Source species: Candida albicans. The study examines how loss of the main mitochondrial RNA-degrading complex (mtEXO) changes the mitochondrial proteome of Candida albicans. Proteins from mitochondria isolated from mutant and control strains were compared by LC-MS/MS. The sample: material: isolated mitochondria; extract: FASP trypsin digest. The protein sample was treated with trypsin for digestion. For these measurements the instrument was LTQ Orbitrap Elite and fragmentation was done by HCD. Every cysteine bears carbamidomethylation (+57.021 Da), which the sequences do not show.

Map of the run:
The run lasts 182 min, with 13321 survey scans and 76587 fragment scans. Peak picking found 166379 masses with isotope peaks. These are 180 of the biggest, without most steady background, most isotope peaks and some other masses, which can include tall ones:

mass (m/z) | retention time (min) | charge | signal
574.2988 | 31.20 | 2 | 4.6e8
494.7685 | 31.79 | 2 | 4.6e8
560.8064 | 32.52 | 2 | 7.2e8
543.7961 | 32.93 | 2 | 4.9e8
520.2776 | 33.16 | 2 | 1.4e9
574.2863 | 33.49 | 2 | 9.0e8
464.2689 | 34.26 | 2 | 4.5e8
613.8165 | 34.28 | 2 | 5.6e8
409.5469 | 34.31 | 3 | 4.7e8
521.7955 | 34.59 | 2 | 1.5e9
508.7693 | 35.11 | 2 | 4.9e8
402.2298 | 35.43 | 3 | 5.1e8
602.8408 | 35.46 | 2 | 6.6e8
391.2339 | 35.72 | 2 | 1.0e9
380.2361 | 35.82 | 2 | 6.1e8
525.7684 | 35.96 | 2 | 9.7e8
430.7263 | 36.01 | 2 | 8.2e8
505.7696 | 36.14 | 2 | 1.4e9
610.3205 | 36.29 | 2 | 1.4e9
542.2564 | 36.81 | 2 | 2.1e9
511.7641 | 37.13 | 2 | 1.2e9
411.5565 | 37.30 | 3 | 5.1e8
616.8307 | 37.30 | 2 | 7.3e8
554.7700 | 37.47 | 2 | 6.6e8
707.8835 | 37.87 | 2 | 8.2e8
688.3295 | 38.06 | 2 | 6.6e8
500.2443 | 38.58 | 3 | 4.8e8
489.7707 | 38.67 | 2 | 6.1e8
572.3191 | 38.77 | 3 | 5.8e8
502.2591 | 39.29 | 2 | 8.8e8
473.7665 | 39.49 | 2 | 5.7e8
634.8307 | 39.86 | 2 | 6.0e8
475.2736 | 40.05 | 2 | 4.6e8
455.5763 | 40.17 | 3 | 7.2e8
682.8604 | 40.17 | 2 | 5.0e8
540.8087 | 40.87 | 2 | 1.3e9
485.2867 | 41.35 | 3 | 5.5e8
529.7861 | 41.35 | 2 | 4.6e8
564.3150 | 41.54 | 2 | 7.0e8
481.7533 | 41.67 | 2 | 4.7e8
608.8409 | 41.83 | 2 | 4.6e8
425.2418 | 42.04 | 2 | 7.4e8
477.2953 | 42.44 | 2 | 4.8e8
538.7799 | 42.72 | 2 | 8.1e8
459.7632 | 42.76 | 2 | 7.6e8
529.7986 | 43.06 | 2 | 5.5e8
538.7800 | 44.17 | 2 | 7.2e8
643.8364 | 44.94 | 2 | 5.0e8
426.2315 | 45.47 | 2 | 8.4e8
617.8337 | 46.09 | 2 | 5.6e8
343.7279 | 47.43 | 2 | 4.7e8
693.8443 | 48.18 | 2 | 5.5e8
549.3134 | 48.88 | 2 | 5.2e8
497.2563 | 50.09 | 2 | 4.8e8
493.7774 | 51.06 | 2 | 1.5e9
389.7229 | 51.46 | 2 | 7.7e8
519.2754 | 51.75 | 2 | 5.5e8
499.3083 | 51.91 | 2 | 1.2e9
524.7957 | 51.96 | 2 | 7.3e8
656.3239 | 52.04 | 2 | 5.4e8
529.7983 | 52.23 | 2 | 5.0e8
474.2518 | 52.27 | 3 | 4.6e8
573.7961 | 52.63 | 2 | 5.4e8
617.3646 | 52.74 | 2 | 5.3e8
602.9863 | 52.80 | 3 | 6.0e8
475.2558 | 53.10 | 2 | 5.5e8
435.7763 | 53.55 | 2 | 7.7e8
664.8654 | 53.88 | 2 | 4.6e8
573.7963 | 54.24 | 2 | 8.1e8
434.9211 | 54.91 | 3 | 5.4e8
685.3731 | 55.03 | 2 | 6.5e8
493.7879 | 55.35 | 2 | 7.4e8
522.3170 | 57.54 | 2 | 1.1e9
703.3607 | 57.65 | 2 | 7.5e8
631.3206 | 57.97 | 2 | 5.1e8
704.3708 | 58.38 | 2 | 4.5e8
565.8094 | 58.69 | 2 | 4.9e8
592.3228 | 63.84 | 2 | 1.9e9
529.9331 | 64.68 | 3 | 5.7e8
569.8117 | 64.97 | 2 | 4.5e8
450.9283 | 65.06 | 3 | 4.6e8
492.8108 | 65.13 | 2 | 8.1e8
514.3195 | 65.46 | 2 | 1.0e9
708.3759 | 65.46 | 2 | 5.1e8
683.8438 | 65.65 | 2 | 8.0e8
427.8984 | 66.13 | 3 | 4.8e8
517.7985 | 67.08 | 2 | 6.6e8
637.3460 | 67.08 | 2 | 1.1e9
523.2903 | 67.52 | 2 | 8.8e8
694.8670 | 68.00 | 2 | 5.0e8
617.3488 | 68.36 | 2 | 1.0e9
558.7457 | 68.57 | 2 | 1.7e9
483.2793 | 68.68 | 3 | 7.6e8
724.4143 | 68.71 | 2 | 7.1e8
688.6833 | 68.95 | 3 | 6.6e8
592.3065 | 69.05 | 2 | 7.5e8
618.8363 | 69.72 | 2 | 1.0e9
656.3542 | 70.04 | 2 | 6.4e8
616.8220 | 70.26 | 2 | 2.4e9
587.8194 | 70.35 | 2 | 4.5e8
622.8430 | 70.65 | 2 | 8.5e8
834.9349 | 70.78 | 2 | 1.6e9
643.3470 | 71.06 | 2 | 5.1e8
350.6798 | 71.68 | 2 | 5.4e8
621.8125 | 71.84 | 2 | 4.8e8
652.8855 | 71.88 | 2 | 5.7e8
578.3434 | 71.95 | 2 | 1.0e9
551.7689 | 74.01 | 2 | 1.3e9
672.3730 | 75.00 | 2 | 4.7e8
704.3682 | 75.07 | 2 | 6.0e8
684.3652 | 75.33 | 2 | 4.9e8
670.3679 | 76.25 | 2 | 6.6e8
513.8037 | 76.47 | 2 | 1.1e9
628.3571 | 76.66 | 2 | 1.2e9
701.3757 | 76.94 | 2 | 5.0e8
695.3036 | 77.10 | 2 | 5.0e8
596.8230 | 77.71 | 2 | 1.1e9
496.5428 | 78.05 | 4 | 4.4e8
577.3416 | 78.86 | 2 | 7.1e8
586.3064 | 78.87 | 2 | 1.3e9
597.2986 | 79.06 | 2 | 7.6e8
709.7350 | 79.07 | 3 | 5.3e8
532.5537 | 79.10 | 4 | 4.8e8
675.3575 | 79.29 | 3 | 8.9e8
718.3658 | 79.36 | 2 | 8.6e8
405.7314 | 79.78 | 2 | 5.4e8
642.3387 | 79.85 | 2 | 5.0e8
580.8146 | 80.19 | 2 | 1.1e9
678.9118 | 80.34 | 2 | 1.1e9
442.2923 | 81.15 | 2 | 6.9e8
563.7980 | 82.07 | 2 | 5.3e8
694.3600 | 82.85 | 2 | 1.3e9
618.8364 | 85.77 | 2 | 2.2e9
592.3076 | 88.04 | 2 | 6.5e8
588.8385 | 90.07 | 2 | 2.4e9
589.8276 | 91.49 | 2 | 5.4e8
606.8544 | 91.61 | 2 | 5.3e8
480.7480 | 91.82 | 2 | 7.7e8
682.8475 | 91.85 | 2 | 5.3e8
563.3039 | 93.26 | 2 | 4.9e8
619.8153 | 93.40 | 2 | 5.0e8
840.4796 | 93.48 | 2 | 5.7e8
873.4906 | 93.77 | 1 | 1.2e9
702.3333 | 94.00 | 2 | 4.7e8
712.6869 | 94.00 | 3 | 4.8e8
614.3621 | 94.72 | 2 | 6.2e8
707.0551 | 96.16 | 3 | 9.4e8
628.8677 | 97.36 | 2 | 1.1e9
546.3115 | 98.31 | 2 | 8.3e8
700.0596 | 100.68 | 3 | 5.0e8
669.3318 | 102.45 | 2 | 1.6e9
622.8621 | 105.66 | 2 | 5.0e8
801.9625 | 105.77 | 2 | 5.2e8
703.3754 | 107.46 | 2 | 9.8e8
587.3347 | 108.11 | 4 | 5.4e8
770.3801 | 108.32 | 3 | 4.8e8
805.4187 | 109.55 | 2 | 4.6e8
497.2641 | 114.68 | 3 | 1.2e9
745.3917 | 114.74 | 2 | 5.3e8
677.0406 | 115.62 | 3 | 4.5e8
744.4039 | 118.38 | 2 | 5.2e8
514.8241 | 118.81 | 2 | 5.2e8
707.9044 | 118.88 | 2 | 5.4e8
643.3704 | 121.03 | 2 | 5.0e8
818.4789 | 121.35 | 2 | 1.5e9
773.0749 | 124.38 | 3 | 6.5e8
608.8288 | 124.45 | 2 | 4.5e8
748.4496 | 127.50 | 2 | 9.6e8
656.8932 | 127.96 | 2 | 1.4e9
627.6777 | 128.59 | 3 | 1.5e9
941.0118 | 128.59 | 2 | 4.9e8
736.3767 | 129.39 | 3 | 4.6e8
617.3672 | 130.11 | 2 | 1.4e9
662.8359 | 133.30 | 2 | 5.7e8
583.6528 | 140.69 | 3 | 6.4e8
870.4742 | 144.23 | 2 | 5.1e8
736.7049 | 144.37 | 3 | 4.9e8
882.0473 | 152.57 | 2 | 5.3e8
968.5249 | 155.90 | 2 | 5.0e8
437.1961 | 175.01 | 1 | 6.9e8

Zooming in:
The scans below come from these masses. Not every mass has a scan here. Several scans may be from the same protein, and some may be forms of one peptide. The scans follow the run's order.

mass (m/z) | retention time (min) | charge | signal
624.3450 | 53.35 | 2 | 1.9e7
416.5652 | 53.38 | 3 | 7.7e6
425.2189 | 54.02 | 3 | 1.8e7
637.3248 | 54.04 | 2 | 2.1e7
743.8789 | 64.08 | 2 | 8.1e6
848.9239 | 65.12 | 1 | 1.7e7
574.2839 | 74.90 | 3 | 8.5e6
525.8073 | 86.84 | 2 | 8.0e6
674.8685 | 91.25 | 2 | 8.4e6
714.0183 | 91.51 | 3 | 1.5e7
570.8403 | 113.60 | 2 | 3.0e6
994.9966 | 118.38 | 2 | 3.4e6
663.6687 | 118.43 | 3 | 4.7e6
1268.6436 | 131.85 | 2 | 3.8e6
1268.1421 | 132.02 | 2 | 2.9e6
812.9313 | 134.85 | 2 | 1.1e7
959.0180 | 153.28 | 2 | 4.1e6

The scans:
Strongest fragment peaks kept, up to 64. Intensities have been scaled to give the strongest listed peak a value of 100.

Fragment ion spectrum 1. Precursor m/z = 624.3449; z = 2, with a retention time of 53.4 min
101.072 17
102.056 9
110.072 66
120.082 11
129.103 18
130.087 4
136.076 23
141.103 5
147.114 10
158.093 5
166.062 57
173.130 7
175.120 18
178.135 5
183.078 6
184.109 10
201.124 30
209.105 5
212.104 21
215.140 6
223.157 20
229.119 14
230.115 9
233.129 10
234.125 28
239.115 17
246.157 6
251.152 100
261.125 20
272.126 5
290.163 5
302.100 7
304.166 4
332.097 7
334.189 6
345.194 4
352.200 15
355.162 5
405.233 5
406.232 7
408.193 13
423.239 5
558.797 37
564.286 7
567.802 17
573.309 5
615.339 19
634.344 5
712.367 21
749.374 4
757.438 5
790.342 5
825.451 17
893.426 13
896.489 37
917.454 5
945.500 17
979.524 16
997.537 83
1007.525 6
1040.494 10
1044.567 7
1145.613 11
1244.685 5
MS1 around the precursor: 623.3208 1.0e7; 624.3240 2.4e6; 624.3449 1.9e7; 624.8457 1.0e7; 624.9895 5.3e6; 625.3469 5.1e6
Rank 1: IHTAISSLSYR - secure, 99%
Peaks accounted for:
m/z 110.072: imm. H
m/z 136.076: imm. Y
m/z 158.093: y1-NH3
m/z 173.130: internal IS-CO
m/z 175.120: y1
m/z 201.124: internal IS
m/z 223.157: a2
m/z 239.115: internal HT
m/z 251.152: b2
m/z 304.166: y5-H2O^2
m/z 334.189: b3-H2O
m/z 352.200: b3
m/z 408.193: y3-NH3
m/z 423.239: b4
m/z 558.797: y10-H2O^2
m/z 567.802: y10^2
m/z 615.339: p-H2O^2
m/z 712.367: y6
m/z 825.451: y7
m/z 896.489: y8
m/z 979.524: y9-H2O
m/z 997.537: y9
Looks chimeric with: VEEGDVVTVGQCRPISK (3+, m/z 624.99): y1 147.114, b2 229.119, y8 945.500, y9 1044.567, y10 1145.613, y11 1244.685

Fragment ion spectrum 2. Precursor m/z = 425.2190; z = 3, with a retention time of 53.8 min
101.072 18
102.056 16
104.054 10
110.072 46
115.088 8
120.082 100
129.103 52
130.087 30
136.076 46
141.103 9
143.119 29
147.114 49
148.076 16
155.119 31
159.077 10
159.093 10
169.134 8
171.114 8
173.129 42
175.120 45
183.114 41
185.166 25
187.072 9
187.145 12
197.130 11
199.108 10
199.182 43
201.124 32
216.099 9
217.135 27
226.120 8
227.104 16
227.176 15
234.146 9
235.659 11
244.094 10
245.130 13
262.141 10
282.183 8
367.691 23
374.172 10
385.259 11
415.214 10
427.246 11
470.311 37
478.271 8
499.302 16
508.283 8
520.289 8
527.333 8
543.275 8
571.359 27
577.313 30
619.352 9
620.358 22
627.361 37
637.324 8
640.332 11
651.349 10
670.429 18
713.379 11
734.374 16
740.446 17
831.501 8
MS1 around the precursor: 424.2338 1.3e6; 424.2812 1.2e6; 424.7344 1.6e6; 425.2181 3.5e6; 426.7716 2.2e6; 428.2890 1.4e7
Rank 1: INEGFGLQHMK - probable, 90%
Peaks accounted for:
m/z 101.072: imm. Q
m/z 102.056: imm. E
m/z 104.054: imm. M
m/z 110.072: imm. H
m/z 120.082: imm. F
m/z 129.103: y1-H2O
m/z 130.087: y1-NH3
m/z 147.114: y1
m/z 415.214: y3
m/z 543.275: y4
m/z 637.324: p^2
m/z 713.379: y6

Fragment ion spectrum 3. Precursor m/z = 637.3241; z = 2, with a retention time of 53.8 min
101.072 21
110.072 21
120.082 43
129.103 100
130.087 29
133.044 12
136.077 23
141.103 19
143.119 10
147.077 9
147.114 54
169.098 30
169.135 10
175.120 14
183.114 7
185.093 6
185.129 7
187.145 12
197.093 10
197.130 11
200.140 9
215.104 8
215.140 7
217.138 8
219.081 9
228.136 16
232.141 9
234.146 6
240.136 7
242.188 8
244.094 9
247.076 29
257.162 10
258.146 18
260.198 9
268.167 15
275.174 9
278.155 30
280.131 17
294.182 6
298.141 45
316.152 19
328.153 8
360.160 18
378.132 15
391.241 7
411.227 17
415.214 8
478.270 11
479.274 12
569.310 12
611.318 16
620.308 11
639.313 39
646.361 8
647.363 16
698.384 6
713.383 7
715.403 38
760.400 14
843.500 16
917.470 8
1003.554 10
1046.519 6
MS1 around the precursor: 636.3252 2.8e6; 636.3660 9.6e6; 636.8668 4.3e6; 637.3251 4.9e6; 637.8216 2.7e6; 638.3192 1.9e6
The same neutral mass as scan 2, at another charge and at about the same time. The peaks in common include that scan's y1, y3 and y6.
Rank 1: INEGFGLQHMK - secure, 99%
Peaks accounted for:
m/z 101.072: imm. Q
m/z 110.072: imm. H
m/z 120.082: imm. F
m/z 129.103: y1-H2O
m/z 130.087: y1-NH3
m/z 147.114: y1
m/z 200.140: a2
m/z 228.136: b2
m/z 278.155: y2
m/z 415.214: y3
m/z 713.383: y6
m/z 917.470: y8
m/z 1046.519: y9

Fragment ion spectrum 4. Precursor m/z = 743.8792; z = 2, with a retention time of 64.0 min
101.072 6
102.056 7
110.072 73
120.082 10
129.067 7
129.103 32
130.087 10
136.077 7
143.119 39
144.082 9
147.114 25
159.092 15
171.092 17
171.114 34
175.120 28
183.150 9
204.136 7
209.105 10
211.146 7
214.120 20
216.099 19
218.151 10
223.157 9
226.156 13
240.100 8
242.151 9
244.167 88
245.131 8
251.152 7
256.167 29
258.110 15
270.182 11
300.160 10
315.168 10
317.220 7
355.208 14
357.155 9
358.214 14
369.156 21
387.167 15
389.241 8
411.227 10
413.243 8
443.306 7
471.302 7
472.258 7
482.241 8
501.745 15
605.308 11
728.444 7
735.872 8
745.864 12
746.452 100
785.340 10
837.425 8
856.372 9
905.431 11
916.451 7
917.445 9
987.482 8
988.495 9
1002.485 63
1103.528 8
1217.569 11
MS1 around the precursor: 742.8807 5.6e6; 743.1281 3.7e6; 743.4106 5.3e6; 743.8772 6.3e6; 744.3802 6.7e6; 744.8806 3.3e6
Rank 1: GIVNTPGGWSYHAK - secure, 99%
Peaks accounted for:
m/z 110.072: imm. H
m/z 129.103: y1-H2O
m/z 130.087: y1-NH3
m/z 136.077: imm. Y
m/z 143.119: a2
m/z 147.114: y1
m/z 159.092: imm. W
m/z 171.114: b2
m/z 218.151: y2
m/z 270.182: b3
m/z 315.168: internal VNT
m/z 355.208: y3
m/z 501.745: y9^2
m/z 605.308: y5
m/z 905.431: y8
m/z 1002.485: y9
m/z 1103.528: y10
m/z 1217.569: y11

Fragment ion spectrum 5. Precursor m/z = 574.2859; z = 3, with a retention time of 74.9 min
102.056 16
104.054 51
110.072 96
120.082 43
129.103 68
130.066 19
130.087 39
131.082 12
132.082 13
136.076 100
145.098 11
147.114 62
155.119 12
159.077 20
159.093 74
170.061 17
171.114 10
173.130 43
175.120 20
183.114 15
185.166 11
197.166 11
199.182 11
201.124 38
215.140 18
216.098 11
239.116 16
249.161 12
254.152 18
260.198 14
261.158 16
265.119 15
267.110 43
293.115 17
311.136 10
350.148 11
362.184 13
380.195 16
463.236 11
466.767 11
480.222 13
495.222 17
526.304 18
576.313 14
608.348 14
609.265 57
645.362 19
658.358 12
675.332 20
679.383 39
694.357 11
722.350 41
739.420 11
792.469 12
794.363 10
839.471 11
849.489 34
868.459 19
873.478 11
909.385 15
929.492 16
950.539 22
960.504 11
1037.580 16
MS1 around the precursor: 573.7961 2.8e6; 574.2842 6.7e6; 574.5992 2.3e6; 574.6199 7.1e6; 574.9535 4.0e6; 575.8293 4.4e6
Rank 1: HEIDNLMENVHELK - secure, 99%
Peaks accounted for:
m/z 102.056: imm. E
m/z 104.054: imm. M
m/z 110.072: imm. H
m/z 129.103: y1-H2O
m/z 130.087: y1-NH3
m/z 147.114: y1
m/z 239.116: a2
m/z 260.198: y2
m/z 267.110: b2
m/z 362.184: b3-H2O
m/z 380.195: b3
m/z 480.222: internal ENVH
m/z 495.222: b4
m/z 526.304: y4
m/z 608.348: y5-NH3
m/z 609.265: b5
m/z 694.357: a6
m/z 722.350: b6
m/z 739.420: y6
m/z 868.459: y7

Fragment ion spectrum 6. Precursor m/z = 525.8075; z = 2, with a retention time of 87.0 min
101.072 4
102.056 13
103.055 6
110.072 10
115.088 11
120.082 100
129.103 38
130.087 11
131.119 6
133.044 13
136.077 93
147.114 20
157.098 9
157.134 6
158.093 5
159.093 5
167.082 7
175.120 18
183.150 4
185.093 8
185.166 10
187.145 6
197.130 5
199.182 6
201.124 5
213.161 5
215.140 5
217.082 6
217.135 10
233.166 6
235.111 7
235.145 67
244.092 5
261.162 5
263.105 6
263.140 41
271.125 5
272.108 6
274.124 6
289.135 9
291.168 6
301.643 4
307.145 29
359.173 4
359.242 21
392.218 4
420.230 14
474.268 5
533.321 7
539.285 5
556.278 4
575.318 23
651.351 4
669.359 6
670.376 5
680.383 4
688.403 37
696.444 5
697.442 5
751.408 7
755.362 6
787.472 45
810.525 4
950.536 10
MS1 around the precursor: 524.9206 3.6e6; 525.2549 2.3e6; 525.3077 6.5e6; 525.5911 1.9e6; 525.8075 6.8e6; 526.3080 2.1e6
Rank 1: VYVLTDALR isolated at M+1 - secure, 99%
Peaks accounted for:
m/z 136.077: imm. Y
m/z 158.093: y1-NH3
m/z 175.120: y1
m/z 185.166: internal VL-CO
m/z 187.145: internal LT-CO
m/z 197.130: internal LT-H2O
m/z 213.161: internal VL
m/z 215.140: internal LT
m/z 217.082: internal TD
m/z 235.145: a2
m/z 263.140: b2
m/z 359.242: y3
m/z 474.268: y4
m/z 575.318: y5
m/z 688.403: y6
m/z 787.472: y7
m/z 950.536: y8

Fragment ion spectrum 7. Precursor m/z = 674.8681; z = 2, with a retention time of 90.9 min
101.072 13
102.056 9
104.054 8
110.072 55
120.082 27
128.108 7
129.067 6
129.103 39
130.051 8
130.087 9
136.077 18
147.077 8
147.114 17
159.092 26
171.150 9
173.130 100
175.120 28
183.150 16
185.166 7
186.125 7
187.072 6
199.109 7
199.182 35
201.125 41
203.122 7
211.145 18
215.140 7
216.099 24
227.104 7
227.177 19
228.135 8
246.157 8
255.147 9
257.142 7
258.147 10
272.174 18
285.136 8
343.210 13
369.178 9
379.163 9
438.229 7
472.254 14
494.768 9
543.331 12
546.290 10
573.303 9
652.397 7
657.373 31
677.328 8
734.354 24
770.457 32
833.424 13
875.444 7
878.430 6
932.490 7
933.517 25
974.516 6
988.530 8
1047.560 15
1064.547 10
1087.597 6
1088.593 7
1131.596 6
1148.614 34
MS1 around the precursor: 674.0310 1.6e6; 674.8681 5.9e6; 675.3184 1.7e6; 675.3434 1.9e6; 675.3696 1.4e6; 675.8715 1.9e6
Rank 1: TVTNYLNSLAPR - secure, 99%
Peaks accounted for:
m/z 136.077: imm. Y
m/z 173.130: a2
m/z 175.120: y1
m/z 201.125: b2
m/z 255.147: y2-NH3
m/z 272.174: y2
m/z 343.210: y3
m/z 379.163: internal TNY
m/z 543.331: y5
m/z 657.373: y6
m/z 770.457: y7
m/z 933.517: y8
m/z 1047.560: y9
m/z 1131.596: y10-NH3
m/z 1148.614: y10

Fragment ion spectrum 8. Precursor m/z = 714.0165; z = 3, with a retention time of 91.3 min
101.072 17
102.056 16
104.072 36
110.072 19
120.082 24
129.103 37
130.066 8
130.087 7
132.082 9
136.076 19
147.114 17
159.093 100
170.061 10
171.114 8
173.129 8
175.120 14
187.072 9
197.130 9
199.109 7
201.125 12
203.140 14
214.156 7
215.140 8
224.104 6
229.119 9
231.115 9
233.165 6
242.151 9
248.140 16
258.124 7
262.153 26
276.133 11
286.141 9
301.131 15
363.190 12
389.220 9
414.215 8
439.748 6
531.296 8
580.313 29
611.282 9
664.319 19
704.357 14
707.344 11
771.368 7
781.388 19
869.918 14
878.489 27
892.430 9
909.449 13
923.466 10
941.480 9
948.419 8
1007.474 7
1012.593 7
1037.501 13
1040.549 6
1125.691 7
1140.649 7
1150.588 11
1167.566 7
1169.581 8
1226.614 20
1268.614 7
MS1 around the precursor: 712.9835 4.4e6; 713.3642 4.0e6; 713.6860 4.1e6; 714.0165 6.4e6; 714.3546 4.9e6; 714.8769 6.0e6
Rank 1: LTWPTSNATCEPHLNIER isolated at M+1 - probable, 90%
Peaks accounted for:
m/z 102.056: imm. E
m/z 110.072: imm. H
m/z 159.093: imm. W
m/z 175.120: y1
m/z 197.130: b2-H2O
m/z 215.140: b2
m/z 286.141: internal PTS
m/z 439.748: y7^2
m/z 531.296: y4
m/z 869.918: y15^2
m/z 878.489: y7
m/z 909.449: b16-H2O^2
m/z 1167.566: y9
m/z 1268.614: y10

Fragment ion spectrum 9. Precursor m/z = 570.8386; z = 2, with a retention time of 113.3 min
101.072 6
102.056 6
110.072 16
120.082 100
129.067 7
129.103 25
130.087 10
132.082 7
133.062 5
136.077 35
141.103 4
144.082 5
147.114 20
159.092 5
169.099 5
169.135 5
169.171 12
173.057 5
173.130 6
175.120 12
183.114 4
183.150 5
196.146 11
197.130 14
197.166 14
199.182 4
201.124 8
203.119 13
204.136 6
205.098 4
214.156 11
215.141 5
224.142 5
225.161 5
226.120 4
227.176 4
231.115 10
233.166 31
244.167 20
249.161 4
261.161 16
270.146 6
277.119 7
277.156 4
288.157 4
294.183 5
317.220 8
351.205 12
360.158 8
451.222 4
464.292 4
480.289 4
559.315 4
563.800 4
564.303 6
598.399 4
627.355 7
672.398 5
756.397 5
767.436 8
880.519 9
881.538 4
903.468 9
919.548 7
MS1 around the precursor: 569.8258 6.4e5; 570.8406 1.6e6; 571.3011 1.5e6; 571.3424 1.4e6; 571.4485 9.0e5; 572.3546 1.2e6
Rank 1: IFLSSLYIGK - secure, 99%
Peaks accounted for:
m/z 120.082: imm. F
m/z 129.103: y1-H2O
m/z 130.087: y1-NH3
m/z 136.077: imm. Y
m/z 147.114: y1
m/z 204.136: y2
m/z 233.166: a2
m/z 261.161: b2
m/z 270.146: internal LSS-H2O
m/z 288.157: internal LSS
m/z 317.220: y3
m/z 451.222: internal SSLY
m/z 480.289: y4
m/z 767.436: y7
m/z 880.519: y8

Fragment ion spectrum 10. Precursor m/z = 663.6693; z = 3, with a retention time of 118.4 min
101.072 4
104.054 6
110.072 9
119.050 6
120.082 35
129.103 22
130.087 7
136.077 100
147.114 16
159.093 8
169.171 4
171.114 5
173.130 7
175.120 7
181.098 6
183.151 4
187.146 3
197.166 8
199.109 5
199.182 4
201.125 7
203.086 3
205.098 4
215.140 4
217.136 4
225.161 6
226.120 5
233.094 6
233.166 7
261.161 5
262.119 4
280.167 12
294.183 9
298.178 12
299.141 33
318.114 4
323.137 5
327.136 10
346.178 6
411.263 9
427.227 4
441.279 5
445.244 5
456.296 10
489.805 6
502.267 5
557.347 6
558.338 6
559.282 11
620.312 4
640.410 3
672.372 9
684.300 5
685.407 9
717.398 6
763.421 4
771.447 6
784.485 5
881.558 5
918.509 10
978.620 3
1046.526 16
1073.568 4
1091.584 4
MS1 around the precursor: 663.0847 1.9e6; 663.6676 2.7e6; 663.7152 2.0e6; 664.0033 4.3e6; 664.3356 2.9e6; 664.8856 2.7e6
Rank 1: YYLFNNKPLTDYYFK - probable, 90%
Peaks accounted for:
m/z 120.082: imm. F
m/z 129.103: y1-H2O
m/z 130.087: y1-NH3
m/z 136.077: imm. Y
m/z 147.114: y1
m/z 187.146: internal LT-CO
m/z 215.140: internal LT
m/z 233.166: internal LF-CO
m/z 261.161: internal LF
m/z 262.119: internal FN
m/z 294.183: y2
m/z 299.141: a2
m/z 327.136: b2
m/z 620.312: y4
m/z 1046.526: y8

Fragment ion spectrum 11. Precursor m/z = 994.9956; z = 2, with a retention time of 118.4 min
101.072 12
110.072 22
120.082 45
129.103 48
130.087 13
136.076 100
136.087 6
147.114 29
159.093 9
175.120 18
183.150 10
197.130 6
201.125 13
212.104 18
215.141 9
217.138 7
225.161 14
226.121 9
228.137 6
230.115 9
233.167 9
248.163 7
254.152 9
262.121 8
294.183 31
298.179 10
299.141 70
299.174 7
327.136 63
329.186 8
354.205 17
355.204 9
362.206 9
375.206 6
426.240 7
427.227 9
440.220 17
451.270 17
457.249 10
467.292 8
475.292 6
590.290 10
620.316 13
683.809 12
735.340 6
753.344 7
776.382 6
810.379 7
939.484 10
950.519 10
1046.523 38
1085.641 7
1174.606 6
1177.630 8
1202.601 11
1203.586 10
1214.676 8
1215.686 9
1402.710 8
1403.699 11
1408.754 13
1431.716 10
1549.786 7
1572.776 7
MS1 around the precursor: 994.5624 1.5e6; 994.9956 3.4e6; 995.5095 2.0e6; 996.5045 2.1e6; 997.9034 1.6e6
Same neutral mass as scan 10, in a different charge state and at about the same time. Recurring here: that scan's b2, y1, y2, y4 and y8.
Rank 1: YYLFNNKPLTDYYFK - secure, 99%
Peaks accounted for:
m/z 120.082: imm. F
m/z 129.103: y1-H2O
m/z 130.087: y1-NH3
m/z 136.076: imm. Y
m/z 147.114: y1
m/z 197.130: internal LT-H2O
m/z 215.141: internal LT
m/z 262.121: internal FN
m/z 294.183: y2
m/z 299.141: a2
m/z 327.136: b2
m/z 375.206: internal LFN
m/z 440.220: b3
m/z 457.249: y3
m/z 590.290: internal PLTDY
m/z 620.316: y4
m/z 735.340: y5
m/z 1046.523: y8
m/z 1174.606: y9
m/z 1402.710: y11
m/z 1549.786: y12
Looks chimeric with: ATGLTLTQGWNNANALNTK (2+, m/z 994.52): b3 230.115, y2 248.163, y3 362.206, y4 475.292, y11 1202.601, y13 1431.716

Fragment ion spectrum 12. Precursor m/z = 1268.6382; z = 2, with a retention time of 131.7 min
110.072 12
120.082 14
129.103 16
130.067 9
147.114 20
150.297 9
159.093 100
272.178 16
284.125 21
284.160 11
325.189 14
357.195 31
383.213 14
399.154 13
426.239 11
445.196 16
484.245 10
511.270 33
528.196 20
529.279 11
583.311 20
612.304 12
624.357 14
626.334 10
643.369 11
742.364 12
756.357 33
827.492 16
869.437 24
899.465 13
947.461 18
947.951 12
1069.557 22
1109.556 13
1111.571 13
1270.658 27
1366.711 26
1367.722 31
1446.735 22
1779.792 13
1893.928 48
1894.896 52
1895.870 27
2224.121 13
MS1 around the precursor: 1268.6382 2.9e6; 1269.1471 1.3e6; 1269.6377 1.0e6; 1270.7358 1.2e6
Rank 1: GLWITAPGEDEPSITVIGSSNYTK isolated at M+1 - probable, 90%
Peaks accounted for:
m/z 129.103: y1-H2O
m/z 147.114: y1
m/z 159.093: imm. W
m/z 284.125: internal PGE
m/z 357.195: b3
m/z 399.154: internal PGED
m/z 528.196: internal PGEDE
m/z 612.304: y5
m/z 624.357: b6-H2O
m/z 626.334: y12-H2O^2
m/z 756.357: y7
m/z 869.437: y8
m/z 947.461: y18^2
m/z 1069.557: y10
m/z 1366.711: y13
m/z 1367.722: y13 isotope
m/z 1893.928: y18

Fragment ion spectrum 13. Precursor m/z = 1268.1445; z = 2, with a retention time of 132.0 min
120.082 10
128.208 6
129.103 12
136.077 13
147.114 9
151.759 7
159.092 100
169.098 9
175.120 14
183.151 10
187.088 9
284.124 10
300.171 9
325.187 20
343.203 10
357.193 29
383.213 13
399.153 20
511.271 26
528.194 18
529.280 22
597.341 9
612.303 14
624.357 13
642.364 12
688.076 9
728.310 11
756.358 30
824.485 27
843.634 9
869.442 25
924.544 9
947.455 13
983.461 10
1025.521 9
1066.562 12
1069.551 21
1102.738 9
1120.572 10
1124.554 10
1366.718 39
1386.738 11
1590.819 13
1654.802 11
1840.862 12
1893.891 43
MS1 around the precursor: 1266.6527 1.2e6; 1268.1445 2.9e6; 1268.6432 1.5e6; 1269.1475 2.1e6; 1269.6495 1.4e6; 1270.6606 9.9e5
Rank 1: GLWITAPGEDEPSITVIGSSNYTK - probable, 90%
Peaks accounted for:
m/z 129.103: y1-H2O
m/z 136.077: imm. Y
m/z 147.114: y1
m/z 159.092: imm. W
m/z 169.098: internal AP
m/z 284.124: internal PGE
m/z 300.171: internal LW
m/z 357.193: b3
m/z 399.153: internal PGED
m/z 528.194: internal PGEDE
m/z 612.303: y5
m/z 624.357: b6-H2O
m/z 642.364: b6
m/z 756.358: y7
m/z 869.442: y8
m/z 947.455: y18^2
m/z 1069.551: y10
m/z 1366.718: y13
m/z 1893.891: y18

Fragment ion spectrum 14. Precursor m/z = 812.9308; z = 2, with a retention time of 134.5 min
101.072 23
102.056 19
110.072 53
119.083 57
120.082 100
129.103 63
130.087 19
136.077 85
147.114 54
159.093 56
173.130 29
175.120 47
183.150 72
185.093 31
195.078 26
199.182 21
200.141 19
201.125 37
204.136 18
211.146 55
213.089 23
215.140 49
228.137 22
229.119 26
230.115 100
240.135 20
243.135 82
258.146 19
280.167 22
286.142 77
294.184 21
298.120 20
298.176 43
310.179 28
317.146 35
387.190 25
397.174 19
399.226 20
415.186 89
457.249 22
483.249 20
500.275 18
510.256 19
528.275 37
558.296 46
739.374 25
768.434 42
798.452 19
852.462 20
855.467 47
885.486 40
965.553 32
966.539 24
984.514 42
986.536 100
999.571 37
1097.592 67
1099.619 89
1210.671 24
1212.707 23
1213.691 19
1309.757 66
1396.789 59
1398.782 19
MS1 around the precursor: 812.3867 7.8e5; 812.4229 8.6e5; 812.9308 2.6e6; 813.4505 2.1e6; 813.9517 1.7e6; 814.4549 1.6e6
Rank 1: GDIEILESPITFYK - secure, 99%
Peaks accounted for:
m/z 102.056: imm. E
m/z 120.082: imm. F
m/z 129.103: y1-H2O
m/z 130.087: y1-NH3
m/z 136.077: imm. Y
m/z 147.114: y1
m/z 258.146: a3
m/z 280.167: internal SPI-H2O
m/z 286.142: b3
m/z 298.176: internal SPI
m/z 310.179: y2
m/z 387.190: a4
m/z 397.174: b4-H2O
m/z 399.226: internal SPIT
m/z 415.186: b4
m/z 457.249: y3
m/z 500.275: a5
m/z 510.256: b5-H2O
m/z 528.275: b5
m/z 558.296: y4
m/z 768.434: y6
m/z 855.467: y7
m/z 984.514: y8
m/z 1097.592: y9
m/z 1210.671: y10

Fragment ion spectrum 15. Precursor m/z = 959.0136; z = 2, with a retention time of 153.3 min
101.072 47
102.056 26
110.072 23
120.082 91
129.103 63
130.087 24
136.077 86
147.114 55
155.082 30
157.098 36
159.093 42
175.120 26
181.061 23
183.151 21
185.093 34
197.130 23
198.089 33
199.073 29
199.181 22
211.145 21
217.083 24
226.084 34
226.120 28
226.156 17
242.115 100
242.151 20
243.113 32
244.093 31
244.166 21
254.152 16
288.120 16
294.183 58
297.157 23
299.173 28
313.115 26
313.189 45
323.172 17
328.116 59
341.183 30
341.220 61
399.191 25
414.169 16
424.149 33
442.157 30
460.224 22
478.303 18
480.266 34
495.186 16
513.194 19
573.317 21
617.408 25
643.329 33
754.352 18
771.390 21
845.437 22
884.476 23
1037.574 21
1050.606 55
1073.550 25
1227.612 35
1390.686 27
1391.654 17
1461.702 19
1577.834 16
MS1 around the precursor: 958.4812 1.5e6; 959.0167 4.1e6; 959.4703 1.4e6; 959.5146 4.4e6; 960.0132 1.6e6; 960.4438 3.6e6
Rank 1: SPGVSYYLPQAYLLFAK - probable, 90%
Peaks accounted for:
m/z 101.072: imm. Q
m/z 120.082: imm. F
m/z 129.103: y1-H2O
m/z 130.087: y1-NH3
m/z 136.077: imm. Y
m/z 147.114: y1
m/z 157.098: a2
m/z 185.093: b2
m/z 242.115: b3
m/z 254.152: internal PGV
m/z 297.157: internal PQA
m/z 313.189: a4
m/z 323.172: b4-H2O
m/z 341.183: b4
m/z 414.169: internal SYY
m/z 460.224: internal PQAY
m/z 478.303: y4
m/z 754.352: b7
m/z 1050.606: y9

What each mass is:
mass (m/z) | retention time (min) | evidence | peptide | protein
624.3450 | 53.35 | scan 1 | IHTAISSLSYR | PEL1
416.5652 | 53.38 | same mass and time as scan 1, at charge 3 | IHTAISSLSYR | PEL1
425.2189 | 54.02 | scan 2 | INEGFGLQHMK | PEL1
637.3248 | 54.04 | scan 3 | INEGFGLQHMK | PEL1
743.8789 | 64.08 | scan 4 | GIVNTPGGWSYHAK | PEL1
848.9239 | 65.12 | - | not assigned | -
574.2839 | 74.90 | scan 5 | HEIDNLMENVHELK | PEL1
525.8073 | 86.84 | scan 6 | VYVLTDALR isolated at M+1 | PEL1
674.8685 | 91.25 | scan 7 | TVTNYLNSLAPR | PEL1
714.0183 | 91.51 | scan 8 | LTWPTSNATCEPHLNIER isolated at M+1 | PEL1
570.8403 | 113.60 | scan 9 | IFLSSLYIGK | PEL1
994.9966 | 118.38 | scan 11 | YYLFNNKPLTDYYFK | PEL1
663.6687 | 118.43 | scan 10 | YYLFNNKPLTDYYFK | PEL1
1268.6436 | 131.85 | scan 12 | GLWITAPGEDEPSITVIGSSNYTK isolated at M+1 | PEL1
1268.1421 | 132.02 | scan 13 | GLWITAPGEDEPSITVIGSSNYTK | PEL1
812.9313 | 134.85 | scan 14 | GDIEILESPITFYK | PEL1
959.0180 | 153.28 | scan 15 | SPGVSYYLPQAYLLFAK | PEL1

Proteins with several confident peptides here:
- Scans 1, 2, 3, 4, 5, 6, 7, 8, 9, 10, 11, 12, 13, 14 and 15: 12 peptides of CDP-diacylglycerol--glycerol-3-phosphate 3-phosphatidyltransferase (PEL1, A0A1D8PQL5). These scans cover residues 7-18, 24-37, 50-59, 80-88, 135-145, 172-197, 210-227, 337-353, 376-413 and 439-452 of its 501 residues.